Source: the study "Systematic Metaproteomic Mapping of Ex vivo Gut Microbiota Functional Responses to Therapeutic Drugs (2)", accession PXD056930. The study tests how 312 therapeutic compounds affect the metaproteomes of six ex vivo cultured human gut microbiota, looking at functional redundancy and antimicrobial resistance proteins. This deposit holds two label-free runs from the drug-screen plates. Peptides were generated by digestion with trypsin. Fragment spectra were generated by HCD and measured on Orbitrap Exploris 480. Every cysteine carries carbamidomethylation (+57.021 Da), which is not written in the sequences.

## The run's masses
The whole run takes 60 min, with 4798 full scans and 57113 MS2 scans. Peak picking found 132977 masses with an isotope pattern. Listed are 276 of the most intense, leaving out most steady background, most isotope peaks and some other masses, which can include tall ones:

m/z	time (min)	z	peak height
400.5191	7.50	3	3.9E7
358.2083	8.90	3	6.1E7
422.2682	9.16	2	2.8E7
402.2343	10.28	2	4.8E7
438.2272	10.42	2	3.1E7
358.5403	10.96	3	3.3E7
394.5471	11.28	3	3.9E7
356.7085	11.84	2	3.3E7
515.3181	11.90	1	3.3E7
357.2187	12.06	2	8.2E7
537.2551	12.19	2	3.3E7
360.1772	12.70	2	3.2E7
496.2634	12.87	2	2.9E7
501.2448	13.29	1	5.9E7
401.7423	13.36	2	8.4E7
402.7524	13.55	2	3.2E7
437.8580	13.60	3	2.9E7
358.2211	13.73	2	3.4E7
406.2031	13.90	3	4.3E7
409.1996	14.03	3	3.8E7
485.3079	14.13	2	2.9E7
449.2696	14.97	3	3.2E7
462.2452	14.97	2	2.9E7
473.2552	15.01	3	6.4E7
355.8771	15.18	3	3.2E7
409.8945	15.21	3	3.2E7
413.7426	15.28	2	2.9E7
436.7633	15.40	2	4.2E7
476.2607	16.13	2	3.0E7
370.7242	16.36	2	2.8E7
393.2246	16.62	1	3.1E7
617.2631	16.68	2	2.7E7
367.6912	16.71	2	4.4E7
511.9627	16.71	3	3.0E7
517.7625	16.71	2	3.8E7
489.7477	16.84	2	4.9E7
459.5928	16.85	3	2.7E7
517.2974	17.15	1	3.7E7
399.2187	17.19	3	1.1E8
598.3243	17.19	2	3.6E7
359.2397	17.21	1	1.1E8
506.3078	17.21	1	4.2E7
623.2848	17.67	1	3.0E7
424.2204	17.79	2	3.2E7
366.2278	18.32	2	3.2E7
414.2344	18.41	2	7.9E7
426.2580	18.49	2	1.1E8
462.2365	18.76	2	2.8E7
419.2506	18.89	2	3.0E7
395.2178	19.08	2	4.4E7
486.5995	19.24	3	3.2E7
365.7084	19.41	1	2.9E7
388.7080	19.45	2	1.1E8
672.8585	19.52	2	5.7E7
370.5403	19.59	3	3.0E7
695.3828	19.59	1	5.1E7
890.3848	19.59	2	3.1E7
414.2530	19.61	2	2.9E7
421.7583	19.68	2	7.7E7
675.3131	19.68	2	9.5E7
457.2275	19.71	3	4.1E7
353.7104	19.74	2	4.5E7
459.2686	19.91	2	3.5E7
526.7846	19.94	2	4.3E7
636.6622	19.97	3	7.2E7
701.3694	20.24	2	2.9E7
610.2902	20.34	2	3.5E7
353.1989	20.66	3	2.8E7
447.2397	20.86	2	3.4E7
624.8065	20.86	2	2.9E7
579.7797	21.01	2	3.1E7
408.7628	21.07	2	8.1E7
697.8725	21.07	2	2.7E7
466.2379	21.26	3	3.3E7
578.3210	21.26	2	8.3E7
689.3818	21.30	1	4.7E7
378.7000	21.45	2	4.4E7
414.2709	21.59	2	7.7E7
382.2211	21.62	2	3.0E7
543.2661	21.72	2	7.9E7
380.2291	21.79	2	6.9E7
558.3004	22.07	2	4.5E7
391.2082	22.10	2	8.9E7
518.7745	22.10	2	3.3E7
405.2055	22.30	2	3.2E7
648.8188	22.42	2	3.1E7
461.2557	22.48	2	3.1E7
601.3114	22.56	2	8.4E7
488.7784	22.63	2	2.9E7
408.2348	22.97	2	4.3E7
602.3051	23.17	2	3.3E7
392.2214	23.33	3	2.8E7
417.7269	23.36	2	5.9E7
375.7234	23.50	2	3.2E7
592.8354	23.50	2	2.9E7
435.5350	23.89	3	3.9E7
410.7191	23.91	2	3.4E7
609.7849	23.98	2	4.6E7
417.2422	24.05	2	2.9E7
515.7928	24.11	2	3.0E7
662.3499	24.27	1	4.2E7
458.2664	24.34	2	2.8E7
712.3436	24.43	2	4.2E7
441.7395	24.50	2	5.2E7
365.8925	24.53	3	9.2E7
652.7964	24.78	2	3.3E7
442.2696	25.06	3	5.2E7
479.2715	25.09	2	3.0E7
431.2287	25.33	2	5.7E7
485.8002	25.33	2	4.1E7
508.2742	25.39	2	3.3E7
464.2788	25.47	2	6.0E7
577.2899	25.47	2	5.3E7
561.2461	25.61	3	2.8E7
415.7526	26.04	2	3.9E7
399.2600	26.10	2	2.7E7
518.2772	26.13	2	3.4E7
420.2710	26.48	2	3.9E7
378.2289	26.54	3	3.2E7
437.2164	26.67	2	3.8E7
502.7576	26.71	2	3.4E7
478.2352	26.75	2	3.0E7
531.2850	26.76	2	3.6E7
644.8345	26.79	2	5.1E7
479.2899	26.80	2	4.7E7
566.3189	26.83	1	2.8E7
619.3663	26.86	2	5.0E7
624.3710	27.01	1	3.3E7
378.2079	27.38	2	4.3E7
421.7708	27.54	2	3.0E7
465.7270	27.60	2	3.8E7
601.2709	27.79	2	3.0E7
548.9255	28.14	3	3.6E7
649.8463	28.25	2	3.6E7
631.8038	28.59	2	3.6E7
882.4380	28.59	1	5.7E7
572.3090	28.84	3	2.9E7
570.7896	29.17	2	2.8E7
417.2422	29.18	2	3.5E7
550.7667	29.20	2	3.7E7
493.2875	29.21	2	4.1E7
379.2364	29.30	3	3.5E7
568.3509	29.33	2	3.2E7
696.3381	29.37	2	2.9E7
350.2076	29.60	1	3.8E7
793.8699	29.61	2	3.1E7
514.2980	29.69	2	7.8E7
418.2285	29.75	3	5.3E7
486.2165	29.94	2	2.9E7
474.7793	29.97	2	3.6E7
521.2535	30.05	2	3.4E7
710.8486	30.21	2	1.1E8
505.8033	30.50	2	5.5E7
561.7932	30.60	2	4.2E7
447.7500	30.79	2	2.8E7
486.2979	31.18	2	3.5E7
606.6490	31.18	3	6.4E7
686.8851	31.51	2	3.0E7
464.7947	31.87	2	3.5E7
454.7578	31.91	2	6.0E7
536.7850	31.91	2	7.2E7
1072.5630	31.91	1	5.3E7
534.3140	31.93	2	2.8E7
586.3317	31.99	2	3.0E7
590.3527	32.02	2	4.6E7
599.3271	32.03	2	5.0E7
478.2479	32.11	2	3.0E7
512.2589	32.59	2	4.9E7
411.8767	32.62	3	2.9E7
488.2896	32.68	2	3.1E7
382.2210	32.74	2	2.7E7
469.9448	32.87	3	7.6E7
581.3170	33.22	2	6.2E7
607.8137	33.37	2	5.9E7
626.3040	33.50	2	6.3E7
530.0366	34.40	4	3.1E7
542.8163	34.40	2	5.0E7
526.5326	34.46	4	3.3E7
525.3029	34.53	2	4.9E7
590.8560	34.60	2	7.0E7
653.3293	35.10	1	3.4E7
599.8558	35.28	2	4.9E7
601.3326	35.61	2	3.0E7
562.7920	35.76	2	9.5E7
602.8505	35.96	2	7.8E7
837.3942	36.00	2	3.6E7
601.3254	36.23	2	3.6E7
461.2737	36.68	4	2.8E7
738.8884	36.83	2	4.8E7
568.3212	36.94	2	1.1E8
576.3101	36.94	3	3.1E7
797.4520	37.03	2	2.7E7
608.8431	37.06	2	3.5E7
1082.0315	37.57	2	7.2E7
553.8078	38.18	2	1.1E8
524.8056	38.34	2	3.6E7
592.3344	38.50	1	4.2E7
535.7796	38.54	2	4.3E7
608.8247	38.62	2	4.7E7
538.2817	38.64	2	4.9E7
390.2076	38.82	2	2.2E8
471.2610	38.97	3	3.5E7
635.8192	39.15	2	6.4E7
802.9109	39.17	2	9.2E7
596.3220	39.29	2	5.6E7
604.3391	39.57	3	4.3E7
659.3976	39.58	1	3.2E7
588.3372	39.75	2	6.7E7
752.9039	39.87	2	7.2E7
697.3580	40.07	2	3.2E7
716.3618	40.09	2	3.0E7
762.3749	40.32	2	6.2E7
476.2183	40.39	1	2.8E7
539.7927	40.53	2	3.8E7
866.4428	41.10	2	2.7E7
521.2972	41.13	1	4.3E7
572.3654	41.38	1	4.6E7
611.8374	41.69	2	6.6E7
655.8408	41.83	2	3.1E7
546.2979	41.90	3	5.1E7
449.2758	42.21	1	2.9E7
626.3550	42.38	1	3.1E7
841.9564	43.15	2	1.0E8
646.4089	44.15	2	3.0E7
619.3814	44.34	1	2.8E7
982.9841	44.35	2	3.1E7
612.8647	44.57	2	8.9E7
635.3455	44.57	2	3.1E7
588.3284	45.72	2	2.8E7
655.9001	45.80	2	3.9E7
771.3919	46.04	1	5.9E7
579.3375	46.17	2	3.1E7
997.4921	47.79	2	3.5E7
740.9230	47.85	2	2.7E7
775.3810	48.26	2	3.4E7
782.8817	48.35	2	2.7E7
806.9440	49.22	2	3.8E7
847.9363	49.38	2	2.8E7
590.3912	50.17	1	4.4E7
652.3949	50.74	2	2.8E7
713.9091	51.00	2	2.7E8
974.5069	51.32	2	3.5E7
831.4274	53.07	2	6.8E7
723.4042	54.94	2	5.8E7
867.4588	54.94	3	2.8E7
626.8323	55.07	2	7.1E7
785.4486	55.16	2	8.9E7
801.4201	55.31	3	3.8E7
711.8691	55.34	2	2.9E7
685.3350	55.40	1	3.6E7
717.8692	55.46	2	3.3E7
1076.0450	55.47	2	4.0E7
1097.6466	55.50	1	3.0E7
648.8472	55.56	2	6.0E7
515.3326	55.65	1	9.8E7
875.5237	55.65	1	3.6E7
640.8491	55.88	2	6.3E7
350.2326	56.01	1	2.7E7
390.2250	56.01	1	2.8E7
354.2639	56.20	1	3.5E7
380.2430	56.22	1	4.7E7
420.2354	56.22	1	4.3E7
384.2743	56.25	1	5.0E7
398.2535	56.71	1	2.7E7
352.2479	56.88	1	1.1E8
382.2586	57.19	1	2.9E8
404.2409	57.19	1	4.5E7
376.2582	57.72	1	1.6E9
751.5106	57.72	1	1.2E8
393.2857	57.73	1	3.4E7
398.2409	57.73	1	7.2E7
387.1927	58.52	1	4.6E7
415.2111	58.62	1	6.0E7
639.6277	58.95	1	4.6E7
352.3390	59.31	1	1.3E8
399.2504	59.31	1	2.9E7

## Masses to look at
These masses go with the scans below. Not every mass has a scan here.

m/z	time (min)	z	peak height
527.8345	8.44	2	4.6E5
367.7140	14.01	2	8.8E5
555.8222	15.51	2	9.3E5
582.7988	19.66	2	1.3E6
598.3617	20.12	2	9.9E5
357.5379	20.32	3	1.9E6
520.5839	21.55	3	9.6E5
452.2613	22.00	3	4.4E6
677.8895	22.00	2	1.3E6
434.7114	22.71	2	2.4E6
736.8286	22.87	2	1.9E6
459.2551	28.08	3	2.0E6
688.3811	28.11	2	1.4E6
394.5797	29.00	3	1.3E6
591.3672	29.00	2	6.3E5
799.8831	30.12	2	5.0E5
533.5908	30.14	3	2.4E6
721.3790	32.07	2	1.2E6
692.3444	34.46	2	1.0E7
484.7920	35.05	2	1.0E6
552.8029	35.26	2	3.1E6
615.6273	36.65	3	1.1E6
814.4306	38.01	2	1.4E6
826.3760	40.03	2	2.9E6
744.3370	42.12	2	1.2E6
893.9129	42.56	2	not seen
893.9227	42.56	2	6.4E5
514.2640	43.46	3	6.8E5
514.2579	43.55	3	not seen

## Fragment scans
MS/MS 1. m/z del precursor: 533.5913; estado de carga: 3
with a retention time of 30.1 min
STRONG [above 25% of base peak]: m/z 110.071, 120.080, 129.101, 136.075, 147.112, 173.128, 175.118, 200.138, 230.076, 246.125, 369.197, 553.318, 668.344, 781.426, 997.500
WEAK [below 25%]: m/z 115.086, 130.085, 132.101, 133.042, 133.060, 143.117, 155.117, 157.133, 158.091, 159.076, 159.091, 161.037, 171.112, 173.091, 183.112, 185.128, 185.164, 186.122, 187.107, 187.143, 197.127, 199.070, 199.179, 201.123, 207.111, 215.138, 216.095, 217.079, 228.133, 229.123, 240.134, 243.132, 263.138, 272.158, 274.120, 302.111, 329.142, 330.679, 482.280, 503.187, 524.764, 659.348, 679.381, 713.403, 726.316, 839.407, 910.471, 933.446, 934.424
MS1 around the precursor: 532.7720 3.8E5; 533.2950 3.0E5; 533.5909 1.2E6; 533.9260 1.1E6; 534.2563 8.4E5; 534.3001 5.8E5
Explained peaks:
  175.118 y1 +R
  369.197 y3 +GH
  482.280 y4 +I
  553.318 y5 +A
  668.344 y6 +D
  781.426 y7 +I
  910.471 y8 +E
  997.500 y9 +S
  274.120 b2 +CI
  503.187 b4 +ND
  158.091 y1-NH3
  133.042 a1
  246.125 a2
  329.142 NDV internal
  110.071 imm(H)
Candidate sequences:
1. CINDVSEIDAIGHR: near certain, 99%

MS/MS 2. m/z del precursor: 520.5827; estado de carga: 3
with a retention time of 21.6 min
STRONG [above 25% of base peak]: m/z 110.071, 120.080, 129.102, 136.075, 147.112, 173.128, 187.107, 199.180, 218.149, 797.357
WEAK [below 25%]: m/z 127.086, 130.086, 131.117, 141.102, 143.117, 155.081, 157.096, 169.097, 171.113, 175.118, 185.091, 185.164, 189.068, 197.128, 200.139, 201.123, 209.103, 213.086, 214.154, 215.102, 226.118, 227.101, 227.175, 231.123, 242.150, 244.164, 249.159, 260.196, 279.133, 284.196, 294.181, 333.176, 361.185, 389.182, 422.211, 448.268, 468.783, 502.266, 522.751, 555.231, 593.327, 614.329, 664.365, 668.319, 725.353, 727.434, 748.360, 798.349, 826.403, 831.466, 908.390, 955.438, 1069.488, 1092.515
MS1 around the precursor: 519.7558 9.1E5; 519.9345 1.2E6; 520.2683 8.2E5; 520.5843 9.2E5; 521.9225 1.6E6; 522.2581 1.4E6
Explained peaks:
  175.118 y1 +R
  725.353 y6
  826.403 y7 +T
  955.438 y8 +E
  1069.488 y9 +N
  215.102 b2 +DV
  448.268 y3-H2O
  187.107 a2
  136.075 imm(Y)
Candidate sequences:
1. DVLYNETGDSKYR: very likely, 90%

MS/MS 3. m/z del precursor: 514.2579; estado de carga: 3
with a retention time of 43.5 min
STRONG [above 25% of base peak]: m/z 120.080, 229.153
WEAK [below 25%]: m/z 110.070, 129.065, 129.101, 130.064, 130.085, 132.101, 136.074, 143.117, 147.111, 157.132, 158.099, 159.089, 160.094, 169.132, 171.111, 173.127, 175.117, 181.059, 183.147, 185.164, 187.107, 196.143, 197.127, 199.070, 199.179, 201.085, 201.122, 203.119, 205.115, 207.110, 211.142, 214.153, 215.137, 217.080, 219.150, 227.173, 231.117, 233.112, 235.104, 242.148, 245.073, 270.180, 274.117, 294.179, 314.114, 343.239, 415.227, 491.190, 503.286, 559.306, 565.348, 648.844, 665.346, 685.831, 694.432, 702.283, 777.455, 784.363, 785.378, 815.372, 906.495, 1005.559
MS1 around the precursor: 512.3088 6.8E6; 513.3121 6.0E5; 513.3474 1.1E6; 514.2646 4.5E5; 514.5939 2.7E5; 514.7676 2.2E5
Explained peaks:
  147.111 y1 +K
  197.127 y3++ +FV
  777.455 y6 +LDR
  906.495 y7 +E
  1005.559 y8 +V
  503.286 y8++
  648.844 y11++ +GSF
  245.073 b2 +DE
  129.101 y1-H2O
  130.085 y1-NH3
  229.153 y2-NH3
  217.080 a2
  120.080 imm(F)
Candidate sequences:
1. DEGSFVELDRFVK: near certain, 99%

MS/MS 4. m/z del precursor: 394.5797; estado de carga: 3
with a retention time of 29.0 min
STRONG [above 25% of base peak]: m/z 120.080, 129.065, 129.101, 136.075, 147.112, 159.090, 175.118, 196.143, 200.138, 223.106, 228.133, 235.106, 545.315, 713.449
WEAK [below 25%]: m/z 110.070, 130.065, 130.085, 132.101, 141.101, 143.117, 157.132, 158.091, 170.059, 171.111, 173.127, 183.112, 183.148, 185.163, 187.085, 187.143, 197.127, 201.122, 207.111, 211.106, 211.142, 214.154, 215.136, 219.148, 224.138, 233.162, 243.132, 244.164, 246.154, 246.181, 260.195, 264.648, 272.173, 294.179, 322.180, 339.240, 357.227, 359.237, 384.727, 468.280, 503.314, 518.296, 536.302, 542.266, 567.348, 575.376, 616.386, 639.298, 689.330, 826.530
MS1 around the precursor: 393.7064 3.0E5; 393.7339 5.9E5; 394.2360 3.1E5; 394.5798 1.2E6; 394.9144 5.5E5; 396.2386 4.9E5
Explained peaks:
  147.112 y1 +K
  246.181 y2 +V
  503.314 y4 +KE
  713.449 y6 +PL
  357.227 y6++
  826.530 y7 +I
  129.065 b2 +GA
  129.101 y1-H2O
  130.085 y1-NH3
  224.138 b3-H2O
  214.154 a3
Candidate sequences:
1. GAINIPLKEVK: near certain, 99%

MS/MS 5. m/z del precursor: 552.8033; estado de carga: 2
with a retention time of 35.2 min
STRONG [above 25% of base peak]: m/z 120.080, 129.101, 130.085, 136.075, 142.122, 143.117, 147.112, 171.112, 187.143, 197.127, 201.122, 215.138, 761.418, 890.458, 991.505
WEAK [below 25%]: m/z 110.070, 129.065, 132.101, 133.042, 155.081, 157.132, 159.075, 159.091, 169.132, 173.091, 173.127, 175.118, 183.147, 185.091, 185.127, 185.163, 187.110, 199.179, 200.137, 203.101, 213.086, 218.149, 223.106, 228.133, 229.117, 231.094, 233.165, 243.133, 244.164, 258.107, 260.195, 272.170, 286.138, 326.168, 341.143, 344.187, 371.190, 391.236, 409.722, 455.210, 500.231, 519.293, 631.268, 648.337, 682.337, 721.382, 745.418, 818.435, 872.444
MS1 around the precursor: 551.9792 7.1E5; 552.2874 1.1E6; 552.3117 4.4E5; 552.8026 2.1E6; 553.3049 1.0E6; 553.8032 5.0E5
Explained peaks:
  147.112 y1 +K
  260.195 y2 +I
  391.236 y3 +M
  519.293 y4 +Q
  648.337 y5 +E
  761.418 y6 +L
  890.458 y7 +E
  991.505 y8 +T
  215.138 b2 +IT
  129.101 y1-H2O
  130.085 y1-NH3
  872.444 y7-H2O
  197.127 b2-H2O
  326.168 b3-H2O
  187.143 a2
  371.190 LEQ internal
  500.231 ELEQ internal
Candidate sequences:
1. ITELEQMIK: near certain, 99%

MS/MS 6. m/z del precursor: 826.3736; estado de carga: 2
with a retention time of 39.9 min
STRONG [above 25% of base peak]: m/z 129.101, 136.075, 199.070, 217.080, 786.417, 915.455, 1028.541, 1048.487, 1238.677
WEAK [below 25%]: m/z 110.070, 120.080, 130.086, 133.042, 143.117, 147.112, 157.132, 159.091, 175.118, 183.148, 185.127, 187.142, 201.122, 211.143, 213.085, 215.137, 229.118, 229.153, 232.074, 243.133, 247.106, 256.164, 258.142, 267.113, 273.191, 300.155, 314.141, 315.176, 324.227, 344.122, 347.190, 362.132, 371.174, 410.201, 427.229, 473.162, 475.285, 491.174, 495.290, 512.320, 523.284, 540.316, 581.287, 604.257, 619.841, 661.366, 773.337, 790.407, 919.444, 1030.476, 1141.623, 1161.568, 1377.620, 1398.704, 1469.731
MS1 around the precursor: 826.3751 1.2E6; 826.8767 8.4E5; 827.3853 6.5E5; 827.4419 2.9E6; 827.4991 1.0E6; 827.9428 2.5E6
Explained peaks:
  147.112 y1 +K
  347.190 y3 +AE
  475.285 y4 +K
  661.366 y5 +W
  790.407 y6 +E
  919.444 y7 +E
  1048.487 y8 +E
  1161.568 y9 +L
  581.287 y9++
  362.132 b3 +(pyro)-QYS
  491.174 b4 +E
  604.257 b5 +L
  129.101 y1-H2O
  130.086 y1-NH3
  258.142 y2-H2O
  1030.476 y8-H2O
  344.122 b3-H2O
  473.162 b4-H2O
  247.106 a2
  136.075 imm(Y)
  159.091 imm(W)
Candidate sequences:
1. (pyro)-QYSELEEEWKAEK: near certain, 99%

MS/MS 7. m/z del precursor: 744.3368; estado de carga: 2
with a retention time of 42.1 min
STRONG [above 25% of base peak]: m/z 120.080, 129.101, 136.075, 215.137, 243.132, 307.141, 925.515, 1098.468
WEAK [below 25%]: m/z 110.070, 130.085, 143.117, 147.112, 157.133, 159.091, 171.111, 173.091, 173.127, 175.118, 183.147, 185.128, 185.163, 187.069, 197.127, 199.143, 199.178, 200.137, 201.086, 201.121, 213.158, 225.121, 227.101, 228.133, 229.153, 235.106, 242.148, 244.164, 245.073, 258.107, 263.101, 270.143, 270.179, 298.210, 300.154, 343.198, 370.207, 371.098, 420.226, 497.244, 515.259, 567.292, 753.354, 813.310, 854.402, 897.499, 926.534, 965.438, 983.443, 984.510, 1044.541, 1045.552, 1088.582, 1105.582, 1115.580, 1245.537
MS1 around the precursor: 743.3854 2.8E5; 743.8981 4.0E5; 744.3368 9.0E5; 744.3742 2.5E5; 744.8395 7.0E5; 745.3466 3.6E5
Explained peaks:
  147.112 y1 +K
  307.141 y2 +C
  420.226 y3 +L
  567.292 y4 +F
  753.354 y6 +GE
  854.402 y7 +T
  983.443 y8 +E
  1098.468 y9 +D
  1245.537 y10 +F
  243.132 b2 +EL
  129.101 y1-H2O
  130.085 y1-NH3
  965.438 y8-H2O
  225.121 b2-H2O
  215.137 a2
  187.069 GE internal
  235.106 FD-CO internal
  245.073 DE internal
  263.101 FD internal
  120.080 imm(F)
Candidate sequences:
1. ELFDETGEFLCK: near certain, 99%

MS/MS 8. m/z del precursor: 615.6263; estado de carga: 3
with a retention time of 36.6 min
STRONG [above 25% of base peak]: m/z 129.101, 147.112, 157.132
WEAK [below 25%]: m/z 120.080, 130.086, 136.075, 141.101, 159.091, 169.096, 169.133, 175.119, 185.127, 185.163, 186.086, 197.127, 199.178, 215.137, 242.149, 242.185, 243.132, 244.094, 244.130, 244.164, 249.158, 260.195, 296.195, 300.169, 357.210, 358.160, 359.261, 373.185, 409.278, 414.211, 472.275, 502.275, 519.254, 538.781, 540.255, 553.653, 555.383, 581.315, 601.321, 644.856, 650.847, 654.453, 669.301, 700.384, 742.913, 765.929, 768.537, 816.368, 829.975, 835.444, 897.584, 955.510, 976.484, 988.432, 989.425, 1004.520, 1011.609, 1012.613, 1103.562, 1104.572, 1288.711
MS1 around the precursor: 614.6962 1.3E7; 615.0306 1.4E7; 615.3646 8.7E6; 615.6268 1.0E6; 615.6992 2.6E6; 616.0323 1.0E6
Explained peaks:
  175.119 y1 +R
  540.255 y4 +AMY
  669.301 y5 +E
  816.368 y6 +F
  988.432 y8 +GD
  357.210 b3 +KVE
  120.080 imm(F)
  136.075 imm(Y)
Candidate sequences:
1. KVEPFQQGDFEAMYR: likely, 80%

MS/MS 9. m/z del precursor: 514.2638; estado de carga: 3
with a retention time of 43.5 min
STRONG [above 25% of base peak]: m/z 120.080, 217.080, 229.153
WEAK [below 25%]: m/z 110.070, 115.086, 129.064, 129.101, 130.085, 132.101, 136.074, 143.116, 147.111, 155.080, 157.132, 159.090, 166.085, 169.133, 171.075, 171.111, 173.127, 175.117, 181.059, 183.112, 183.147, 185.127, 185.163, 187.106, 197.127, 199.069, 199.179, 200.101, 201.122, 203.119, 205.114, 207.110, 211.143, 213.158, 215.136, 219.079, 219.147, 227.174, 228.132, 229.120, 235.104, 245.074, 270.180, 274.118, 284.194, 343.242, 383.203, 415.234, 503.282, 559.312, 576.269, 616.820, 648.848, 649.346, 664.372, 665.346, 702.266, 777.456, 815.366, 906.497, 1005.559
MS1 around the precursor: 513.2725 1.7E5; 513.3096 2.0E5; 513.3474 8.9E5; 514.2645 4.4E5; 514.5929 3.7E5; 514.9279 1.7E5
The same precursor as scan 3 and at about the same time. The peaks in common include that scan's b2, y1, y3++, y6, y7, y8, y8++ and y11++.
Explained peaks:
  147.111 y1 +K
  197.127 y3++ +FV
  664.372 y5 +DR
  777.456 y6 +L
  906.497 y7 +E
  1005.559 y8 +V
  503.282 y8++
  648.848 y11++ +GSF
  245.074 b2 +DE
  129.101 y1-H2O
  130.085 y1-NH3
  229.153 y2-NH3
  217.080 a2
  207.110 SF-CO internal
  235.104 SF internal
  120.080 imm(F)
  649.346 y11++ M+1
Candidate sequences:
1. DEGSFVELDRFVK: very likely, 90%

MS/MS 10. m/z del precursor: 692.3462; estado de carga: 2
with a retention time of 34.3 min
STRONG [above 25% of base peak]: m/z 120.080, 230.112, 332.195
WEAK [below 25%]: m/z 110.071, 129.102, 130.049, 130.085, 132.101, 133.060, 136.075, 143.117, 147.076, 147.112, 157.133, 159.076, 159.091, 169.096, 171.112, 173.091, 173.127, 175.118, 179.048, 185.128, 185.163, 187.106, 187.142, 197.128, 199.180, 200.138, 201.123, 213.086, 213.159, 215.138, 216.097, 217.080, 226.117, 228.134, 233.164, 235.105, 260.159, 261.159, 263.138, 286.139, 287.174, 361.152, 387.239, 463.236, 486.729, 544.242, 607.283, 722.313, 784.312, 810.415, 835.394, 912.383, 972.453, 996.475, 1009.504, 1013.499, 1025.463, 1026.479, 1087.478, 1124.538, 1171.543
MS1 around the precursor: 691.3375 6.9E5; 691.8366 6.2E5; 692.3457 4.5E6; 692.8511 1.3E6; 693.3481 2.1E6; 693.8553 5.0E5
Explained peaks:
  147.076 y1 +Q
  260.159 y2 +I
  1171.543 y10
  213.159 b2 +VL
  810.415 b7
  996.475 b9 +AD
  1124.538 b10 +Q
  130.049 y1-NH3
  185.163 a2
  110.071 imm(H)
Candidate sequences:
1. VLTMDLHADQIQ: toss-up, 40%

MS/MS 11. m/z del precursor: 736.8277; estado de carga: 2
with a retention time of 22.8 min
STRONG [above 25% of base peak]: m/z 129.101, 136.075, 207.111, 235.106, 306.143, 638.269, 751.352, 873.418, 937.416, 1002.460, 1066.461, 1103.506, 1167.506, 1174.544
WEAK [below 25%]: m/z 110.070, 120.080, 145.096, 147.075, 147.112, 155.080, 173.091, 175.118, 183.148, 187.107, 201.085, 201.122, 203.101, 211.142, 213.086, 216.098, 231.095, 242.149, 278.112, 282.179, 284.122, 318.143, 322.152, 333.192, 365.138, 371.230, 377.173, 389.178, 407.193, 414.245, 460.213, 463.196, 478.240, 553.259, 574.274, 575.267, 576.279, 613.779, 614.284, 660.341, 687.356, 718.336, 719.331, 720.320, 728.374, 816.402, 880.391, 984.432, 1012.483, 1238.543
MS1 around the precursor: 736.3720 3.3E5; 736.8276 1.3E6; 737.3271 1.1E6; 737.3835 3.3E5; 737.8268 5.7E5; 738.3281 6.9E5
Explained peaks:
  175.118 y1 +R
  322.152 y2 +M(ox)
  478.240 y4 +GV
  638.269 y5 +C
  751.352 y6 +I
  880.391 y7 +E
  937.416 y8 +G
  1066.461 y9 +E
  1167.506 y10 +T
  1238.543 y11 +A
  235.106 b2 +AY
  306.143 b3 +A
  407.193 b4 +T
  414.245 y4-CH4SO
  574.274 y5-CH4SO
  687.356 y6-CH4SO
  816.402 y7-CH4SO
  873.418 y8-CH4SO
  1002.460 y9-CH4SO
  1103.506 y10-CH4SO
  1174.544 y11-CH4SO
  389.178 b4-H2O
  207.111 a2
  145.096 AT-CO internal
  155.080 AT-H2O internal
  173.091 AT internal
  203.101 TE-CO internal
  213.086 TE-H2O internal
  231.095 TE internal
  136.075 imm(Y)
Candidate sequences:
1. AYATEGEICGVM(ox)R: near certain, 99%

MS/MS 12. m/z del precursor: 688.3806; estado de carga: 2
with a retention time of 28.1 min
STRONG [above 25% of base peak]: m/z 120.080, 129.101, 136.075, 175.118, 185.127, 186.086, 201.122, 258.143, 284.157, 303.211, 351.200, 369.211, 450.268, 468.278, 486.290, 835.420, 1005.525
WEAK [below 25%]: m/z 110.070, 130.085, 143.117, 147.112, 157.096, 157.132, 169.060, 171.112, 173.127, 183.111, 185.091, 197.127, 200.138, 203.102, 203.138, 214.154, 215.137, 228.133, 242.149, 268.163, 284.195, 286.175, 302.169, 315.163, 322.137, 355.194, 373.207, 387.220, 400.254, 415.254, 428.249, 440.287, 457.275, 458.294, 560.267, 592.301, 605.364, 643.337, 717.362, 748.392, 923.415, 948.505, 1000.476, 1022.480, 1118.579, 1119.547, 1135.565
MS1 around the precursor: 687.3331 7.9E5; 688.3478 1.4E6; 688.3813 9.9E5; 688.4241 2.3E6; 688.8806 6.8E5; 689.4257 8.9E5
Explained peaks:
  175.118 y1 +R
  303.211 y2 +K
  592.301 y5 +SSD
  748.392 y7 +GV
  835.420 y8 +S
  948.505 y9 +I
  1005.525 y10 +G
  258.143 b3 +SGL
  428.249 b5 +LG
  400.254 a5
Candidate sequences:
1. SGLLGISGVSSDKR: near certain, 98%

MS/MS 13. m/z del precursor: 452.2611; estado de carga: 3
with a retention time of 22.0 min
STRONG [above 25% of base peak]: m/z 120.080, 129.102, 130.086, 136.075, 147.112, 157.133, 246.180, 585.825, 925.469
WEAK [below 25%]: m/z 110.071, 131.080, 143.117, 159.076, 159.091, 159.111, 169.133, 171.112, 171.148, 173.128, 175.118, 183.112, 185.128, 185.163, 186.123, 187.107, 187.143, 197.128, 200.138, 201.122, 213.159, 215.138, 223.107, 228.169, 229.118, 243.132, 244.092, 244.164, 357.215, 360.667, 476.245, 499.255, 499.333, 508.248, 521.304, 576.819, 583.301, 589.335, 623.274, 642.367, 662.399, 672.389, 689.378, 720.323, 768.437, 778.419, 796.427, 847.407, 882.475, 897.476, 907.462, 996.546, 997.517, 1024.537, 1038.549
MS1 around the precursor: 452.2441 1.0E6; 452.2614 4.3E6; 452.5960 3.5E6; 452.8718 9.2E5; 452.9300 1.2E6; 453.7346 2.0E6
Explained peaks:
  147.112 y1 +K
  246.180 y2 +V
  672.389 y6
  521.304 y9++ +NVR
  585.825 y10++ +E
  642.367 y11++ +L
  185.128 b2 +AL
  129.102 y1-H2O
  130.086 y1-NH3
  228.169 y2-H2O
  357.215 y3-H2O
  576.819 y10-H2O++
  157.133 a2
Candidate sequences:
1. ALENVRPTVEVK: near certain, 99%

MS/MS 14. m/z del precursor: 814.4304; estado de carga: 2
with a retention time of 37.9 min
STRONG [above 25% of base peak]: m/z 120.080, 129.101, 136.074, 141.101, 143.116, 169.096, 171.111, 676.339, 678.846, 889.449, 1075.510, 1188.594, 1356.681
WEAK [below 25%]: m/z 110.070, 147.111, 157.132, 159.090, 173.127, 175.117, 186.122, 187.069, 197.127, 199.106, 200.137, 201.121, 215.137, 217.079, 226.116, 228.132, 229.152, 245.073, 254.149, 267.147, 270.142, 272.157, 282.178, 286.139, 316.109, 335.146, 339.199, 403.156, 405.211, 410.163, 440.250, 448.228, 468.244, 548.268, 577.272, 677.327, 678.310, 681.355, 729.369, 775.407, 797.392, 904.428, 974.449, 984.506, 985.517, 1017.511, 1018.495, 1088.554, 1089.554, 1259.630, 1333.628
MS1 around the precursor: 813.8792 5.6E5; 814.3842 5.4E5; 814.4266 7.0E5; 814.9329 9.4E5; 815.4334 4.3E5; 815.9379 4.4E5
Explained peaks:
  175.117 y1 +R
  335.146 y2 +C
  448.228 y3 +I
  577.272 y4 +E
  676.339 y5 +V
  775.407 y6 +V
  889.449 y7 +N
  1018.495 y8 +E
  1075.510 y9 +G
  1188.594 y10 +L
  1259.630 y11 +A
  1356.681 y12 +P
  678.846 y12++
  729.369 y13++ +T
  171.111 b2 +GI
  272.157 b3 +T
  440.250 b5 +PA
  254.149 b3-H2O
  143.116 a2
  141.101 PA-CO internal
  169.096 PA internal
  187.069 GE internal
  197.127 IT-H2O internal
  199.106 TP internal
  215.137 IT internal
  270.142 TPA internal
  282.178 PAL internal
  339.199 PALG internal
  468.244 PALGE internal
Candidate sequences:
1. GITPALGENVVEICR: near certain, 99%

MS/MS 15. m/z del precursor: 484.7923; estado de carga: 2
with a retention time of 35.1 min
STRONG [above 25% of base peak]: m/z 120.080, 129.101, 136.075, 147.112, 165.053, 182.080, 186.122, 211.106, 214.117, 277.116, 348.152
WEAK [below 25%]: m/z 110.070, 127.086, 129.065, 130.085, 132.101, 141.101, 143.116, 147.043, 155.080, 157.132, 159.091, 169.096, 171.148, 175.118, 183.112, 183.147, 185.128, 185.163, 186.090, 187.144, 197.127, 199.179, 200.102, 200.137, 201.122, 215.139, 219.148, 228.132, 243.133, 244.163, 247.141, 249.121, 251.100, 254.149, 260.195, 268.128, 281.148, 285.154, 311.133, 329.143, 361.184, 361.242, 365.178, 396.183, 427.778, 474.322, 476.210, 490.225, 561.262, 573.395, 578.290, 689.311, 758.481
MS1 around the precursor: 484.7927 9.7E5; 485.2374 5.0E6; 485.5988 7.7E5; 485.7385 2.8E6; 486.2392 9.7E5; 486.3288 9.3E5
Explained peaks:
  147.112 y1 +K
  260.195 y2 +I
  361.242 y3 +T
  474.322 y4 +I
  573.395 y5 +V
  758.481 y7 +GQ
  211.106 b2 +IN(-nh3)
  268.128 b3 +G
  396.183 b4 +Q
  129.101 y1-H2O
  130.085 y1-NH3
  251.100 b3-NH3
  183.112 a2
Candidate sequences:
1. IN(-nh3)GQVITIK: toss-up, 60%
2. INGQ(-nh3)VITIK: long shot, 15%
The peaks do not settle the modification site.

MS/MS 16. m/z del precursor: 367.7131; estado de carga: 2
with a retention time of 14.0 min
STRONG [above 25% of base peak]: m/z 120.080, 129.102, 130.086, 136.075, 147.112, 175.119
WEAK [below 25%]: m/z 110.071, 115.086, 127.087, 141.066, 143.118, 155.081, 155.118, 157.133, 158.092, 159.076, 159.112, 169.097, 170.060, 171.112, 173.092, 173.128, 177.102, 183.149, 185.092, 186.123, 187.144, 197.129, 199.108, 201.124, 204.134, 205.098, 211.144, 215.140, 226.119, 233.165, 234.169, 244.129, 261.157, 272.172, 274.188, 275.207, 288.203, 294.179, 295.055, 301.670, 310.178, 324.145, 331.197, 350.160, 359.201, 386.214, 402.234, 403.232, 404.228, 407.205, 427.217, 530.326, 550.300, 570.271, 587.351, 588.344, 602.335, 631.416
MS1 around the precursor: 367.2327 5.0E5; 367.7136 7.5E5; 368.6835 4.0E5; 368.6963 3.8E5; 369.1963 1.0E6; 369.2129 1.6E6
Explained peaks:
  147.112 y1 +K
  331.197 y3 +PS
  402.234 y4 +A
  530.326 y5 +K
  587.351 y6 +G
  294.179 y6++
  205.098 b2 +FG
  404.228 b4 +KA
  129.102 y1-H2O
  130.086 y1-NH3
  386.214 b4-H2O
  177.102 a2
  359.201 p-NH3++
  120.080 imm(F)
Candidate sequences:
1. FGKAPSK: near certain, 98%

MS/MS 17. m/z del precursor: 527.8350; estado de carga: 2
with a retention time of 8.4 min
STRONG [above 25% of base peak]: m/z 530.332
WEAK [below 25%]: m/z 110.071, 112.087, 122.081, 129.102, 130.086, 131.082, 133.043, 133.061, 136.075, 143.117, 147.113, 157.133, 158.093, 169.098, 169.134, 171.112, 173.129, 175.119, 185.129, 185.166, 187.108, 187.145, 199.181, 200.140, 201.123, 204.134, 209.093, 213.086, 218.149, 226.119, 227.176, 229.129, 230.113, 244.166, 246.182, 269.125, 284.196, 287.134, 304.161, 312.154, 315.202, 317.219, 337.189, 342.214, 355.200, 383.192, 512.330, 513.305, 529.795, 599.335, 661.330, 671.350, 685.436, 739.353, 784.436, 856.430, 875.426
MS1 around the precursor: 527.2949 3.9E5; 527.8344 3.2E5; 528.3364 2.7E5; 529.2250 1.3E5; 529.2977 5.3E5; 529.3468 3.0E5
Explained peaks: -
Candidate sequences: unknown

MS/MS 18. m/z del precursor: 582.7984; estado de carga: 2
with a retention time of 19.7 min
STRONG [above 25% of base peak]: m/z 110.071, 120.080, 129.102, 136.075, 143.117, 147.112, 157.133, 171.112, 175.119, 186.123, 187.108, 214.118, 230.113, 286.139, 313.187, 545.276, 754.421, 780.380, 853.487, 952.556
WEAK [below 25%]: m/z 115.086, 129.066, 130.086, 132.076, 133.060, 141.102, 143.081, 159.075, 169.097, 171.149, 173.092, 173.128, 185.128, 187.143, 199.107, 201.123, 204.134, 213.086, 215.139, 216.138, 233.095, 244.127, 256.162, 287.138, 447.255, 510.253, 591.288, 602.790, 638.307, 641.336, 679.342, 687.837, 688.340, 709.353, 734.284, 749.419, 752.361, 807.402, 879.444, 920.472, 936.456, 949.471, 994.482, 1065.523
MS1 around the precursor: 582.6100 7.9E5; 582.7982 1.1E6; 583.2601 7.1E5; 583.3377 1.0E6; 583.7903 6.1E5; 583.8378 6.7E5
Explained peaks:
  147.112 y1 +K
  510.253 y4 +YAE
  638.307 y5 +Q
  709.353 y6 +A
  780.380 y7 +A
  879.444 y8 +V
  994.482 y9 +D
  1065.523 y10 +A
  171.112 b2 +VA
  286.139 b3 +D
  129.102 y1-H2O
  130.086 y1-NH3
  143.117 a2
  136.075 imm(Y)
Candidate sequences:
1. VADVAAQYAEK: near certain, 99%

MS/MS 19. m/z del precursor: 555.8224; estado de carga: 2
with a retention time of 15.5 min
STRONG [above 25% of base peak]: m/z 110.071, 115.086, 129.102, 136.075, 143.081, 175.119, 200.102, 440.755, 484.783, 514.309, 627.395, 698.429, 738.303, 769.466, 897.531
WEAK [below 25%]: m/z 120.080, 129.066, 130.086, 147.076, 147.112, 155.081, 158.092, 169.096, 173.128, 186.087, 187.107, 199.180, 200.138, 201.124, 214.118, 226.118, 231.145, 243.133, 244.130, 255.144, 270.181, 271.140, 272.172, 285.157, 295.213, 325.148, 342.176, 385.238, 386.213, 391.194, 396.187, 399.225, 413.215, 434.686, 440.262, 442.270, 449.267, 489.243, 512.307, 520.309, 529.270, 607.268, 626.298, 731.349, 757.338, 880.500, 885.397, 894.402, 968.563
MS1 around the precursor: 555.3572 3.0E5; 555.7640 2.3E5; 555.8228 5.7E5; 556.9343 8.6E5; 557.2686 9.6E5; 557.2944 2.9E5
Explained peaks:
  175.119 y1 +R
  272.172 y2 +P
  386.213 y3 +N
  514.309 y4 +K
  627.395 y5 +I
  698.429 y6 +A
  769.466 y7 +A
  385.238 y7++
  897.531 y8 +Q
  449.267 y8++
  968.563 y9 +A
  484.783 y9++
  520.309 y10++ +A
  143.081 b2 +AA
  214.118 b3 +A
  342.176 b4 +Q
  413.215 b5 +A
  158.092 y1-NH3
  255.144 y2-NH3
  880.500 y8-NH3
  440.755 y8-NH3++
  325.148 b4-NH3
  396.187 b5-NH3
  115.086 a2
  200.102 AQ internal
  271.140 AAQ internal
Candidate sequences:
1. AAAQAAIKNPR: near certain, 99%

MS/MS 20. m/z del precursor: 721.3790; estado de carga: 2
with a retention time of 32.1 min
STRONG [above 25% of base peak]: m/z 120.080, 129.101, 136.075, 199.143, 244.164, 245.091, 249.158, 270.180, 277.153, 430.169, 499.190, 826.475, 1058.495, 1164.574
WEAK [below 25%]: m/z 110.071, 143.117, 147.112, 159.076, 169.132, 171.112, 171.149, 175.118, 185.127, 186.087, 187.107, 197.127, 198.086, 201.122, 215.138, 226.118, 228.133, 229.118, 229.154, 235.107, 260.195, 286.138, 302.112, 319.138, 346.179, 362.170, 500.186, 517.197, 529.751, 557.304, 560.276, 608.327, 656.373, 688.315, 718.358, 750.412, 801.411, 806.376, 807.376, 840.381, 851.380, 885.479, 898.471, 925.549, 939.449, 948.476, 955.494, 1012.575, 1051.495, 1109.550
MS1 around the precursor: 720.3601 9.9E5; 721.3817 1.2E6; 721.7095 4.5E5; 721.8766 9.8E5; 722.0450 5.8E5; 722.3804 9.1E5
Explained peaks:
  147.112 y1 +K
  244.164 y2 +P
  557.304 y5 +ANQ
  656.373 y6 +V
  826.475 y8 +GI
  925.549 y9 +V
  1012.575 y10 +S
  245.091 b2 +FN(-nh3)
  302.112 b3 +G
  430.169 b4 +Q
  517.197 b5 +S
  129.101 y1-H2O
  499.190 b5-H2O
  939.449 b10-NH3
  270.180 VGI internal
  120.080 imm(F)
Candidate sequences:
1. FN(-nh3)GQSVGIVANQPK: toss-up, 50%
2. FNGQ(-nh3)SVGIVANQPK: long shot, 25%
The peaks do not settle the modification site.

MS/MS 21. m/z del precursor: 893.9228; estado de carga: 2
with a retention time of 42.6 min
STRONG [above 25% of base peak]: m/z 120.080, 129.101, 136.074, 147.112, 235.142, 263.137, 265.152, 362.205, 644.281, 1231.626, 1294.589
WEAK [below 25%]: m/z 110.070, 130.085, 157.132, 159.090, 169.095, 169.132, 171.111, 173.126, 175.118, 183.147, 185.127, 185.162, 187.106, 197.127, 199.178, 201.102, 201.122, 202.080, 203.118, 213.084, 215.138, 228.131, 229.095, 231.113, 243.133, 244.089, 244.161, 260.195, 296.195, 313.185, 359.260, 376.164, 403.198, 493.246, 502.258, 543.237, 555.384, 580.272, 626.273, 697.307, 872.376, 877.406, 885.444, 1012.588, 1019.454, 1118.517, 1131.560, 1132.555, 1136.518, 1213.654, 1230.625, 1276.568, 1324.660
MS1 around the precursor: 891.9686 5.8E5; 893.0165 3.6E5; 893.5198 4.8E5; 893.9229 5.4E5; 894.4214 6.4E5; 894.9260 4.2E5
Explained peaks:
  265.152 y2 +FV
  1136.518 y10
  263.137 b2 +YV
  362.205 b3 +V
  493.246 b4 +M
  580.272 b5 +S
  1294.589 b12
  1118.517 y10-H2O
  1276.568 b12-H2O
  235.142 a2
  313.185 PSK internal
  376.164 PMF internal
  543.237 PSKDD internal
  644.281 PSKDDT internal
  120.080 imm(F)
  136.074 imm(Y)
Candidate sequences:
1. YVVMSAPSKDDTPMFV: very likely, 90%

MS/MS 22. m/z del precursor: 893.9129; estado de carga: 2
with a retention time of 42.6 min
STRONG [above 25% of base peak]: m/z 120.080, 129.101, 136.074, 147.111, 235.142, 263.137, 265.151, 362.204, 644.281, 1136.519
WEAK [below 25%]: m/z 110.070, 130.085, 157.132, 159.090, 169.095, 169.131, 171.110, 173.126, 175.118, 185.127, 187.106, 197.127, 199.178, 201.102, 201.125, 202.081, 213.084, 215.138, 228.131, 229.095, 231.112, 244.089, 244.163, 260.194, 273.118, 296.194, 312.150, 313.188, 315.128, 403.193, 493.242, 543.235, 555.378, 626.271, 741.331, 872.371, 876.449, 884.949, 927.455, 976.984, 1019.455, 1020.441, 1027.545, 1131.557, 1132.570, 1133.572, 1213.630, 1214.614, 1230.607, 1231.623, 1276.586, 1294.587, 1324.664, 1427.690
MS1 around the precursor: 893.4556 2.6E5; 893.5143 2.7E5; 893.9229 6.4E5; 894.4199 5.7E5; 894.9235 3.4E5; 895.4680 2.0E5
The same precursor as scan 21 and at about the same time. The peaks in common include scan 21's b2, b3, b4, b12, y2 and y10.
Explained peaks:
  265.151 y2 +FV
  1136.519 y10
  263.137 b2 +YV
  362.204 b3 +V
  493.242 b4 +M
  1294.587 b12
  1276.586 b12-H2O
  235.142 a2
  543.235 PSKDD internal
  644.281 PSKDDT internal
  120.080 imm(F)
  136.074 imm(Y)
Candidate sequences:
1. YVVMSAPSKDDTPMFV: toss-up, 60%

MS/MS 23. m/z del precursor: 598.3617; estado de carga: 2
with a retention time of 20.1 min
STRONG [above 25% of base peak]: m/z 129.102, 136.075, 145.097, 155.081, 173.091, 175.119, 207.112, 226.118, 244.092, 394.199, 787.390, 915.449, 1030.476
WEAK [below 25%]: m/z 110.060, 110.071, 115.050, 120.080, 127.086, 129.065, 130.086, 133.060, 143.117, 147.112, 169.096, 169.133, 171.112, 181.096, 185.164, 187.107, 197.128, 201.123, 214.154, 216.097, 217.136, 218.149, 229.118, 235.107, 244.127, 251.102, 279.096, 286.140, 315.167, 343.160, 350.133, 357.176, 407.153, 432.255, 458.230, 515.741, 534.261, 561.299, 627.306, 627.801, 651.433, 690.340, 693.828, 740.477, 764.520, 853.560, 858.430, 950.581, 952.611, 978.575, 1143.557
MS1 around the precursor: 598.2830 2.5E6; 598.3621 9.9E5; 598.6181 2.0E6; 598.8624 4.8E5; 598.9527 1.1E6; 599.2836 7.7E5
Explained peaks:
  218.149 y2 +KA
  740.477 y7
  853.560 y8 +I
  115.050 b2 +GG
  244.092 b3 +E
  343.160 b4 +V
  978.575 b10
  201.123 y2-NH3
  216.097 a3
  315.167 a4
  950.581 a10
Candidate sequences:
1. GGEVIVRPAVKA: very likely, 90%

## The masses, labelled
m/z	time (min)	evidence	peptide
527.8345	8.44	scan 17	unlabelled
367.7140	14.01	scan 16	FGKAPSK
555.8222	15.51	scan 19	AAAQAAIKNPR
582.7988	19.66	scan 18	VADVAAQYAEK
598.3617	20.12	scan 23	GGEVIVRPAVKA
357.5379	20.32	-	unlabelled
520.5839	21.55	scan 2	DVLYNETGDSKYR
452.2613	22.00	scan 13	ALENVRPTVEVK
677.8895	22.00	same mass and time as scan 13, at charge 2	ALENVRPTVEVK
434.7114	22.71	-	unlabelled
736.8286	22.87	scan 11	AYATEGEICGVM(ox)R
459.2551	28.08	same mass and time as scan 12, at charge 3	SGLLGISGVSSDKR
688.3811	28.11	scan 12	SGLLGISGVSSDKR
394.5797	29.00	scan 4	GAINIPLKEVK
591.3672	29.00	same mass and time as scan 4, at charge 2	GAINIPLKEVK
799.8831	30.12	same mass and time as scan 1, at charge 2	CINDVSEIDAIGHR
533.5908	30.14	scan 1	CINDVSEIDAIGHR
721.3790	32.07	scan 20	FN(-nh3)GQSVGIVANQPK (only a guess)
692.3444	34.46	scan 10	VLTMDLHADQIQ (only a guess)
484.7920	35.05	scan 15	IN(-nh3)GQVITIK (uncertain)
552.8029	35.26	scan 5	ITELEQMIK
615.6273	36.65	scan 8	KVEPFQQGDFEAMYR (uncertain)
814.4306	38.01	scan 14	GITPALGENVVEICR
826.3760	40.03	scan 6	(pyro)-QYSELEEEWKAEK
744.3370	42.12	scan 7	ELFDETGEFLCK
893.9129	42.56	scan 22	YVVMSAPSKDDTPMFV (uncertain)
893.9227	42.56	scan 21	YVVMSAPSKDDTPMFV
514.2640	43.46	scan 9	DEGSFVELDRFVK
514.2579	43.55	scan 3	DEGSFVELDRFVK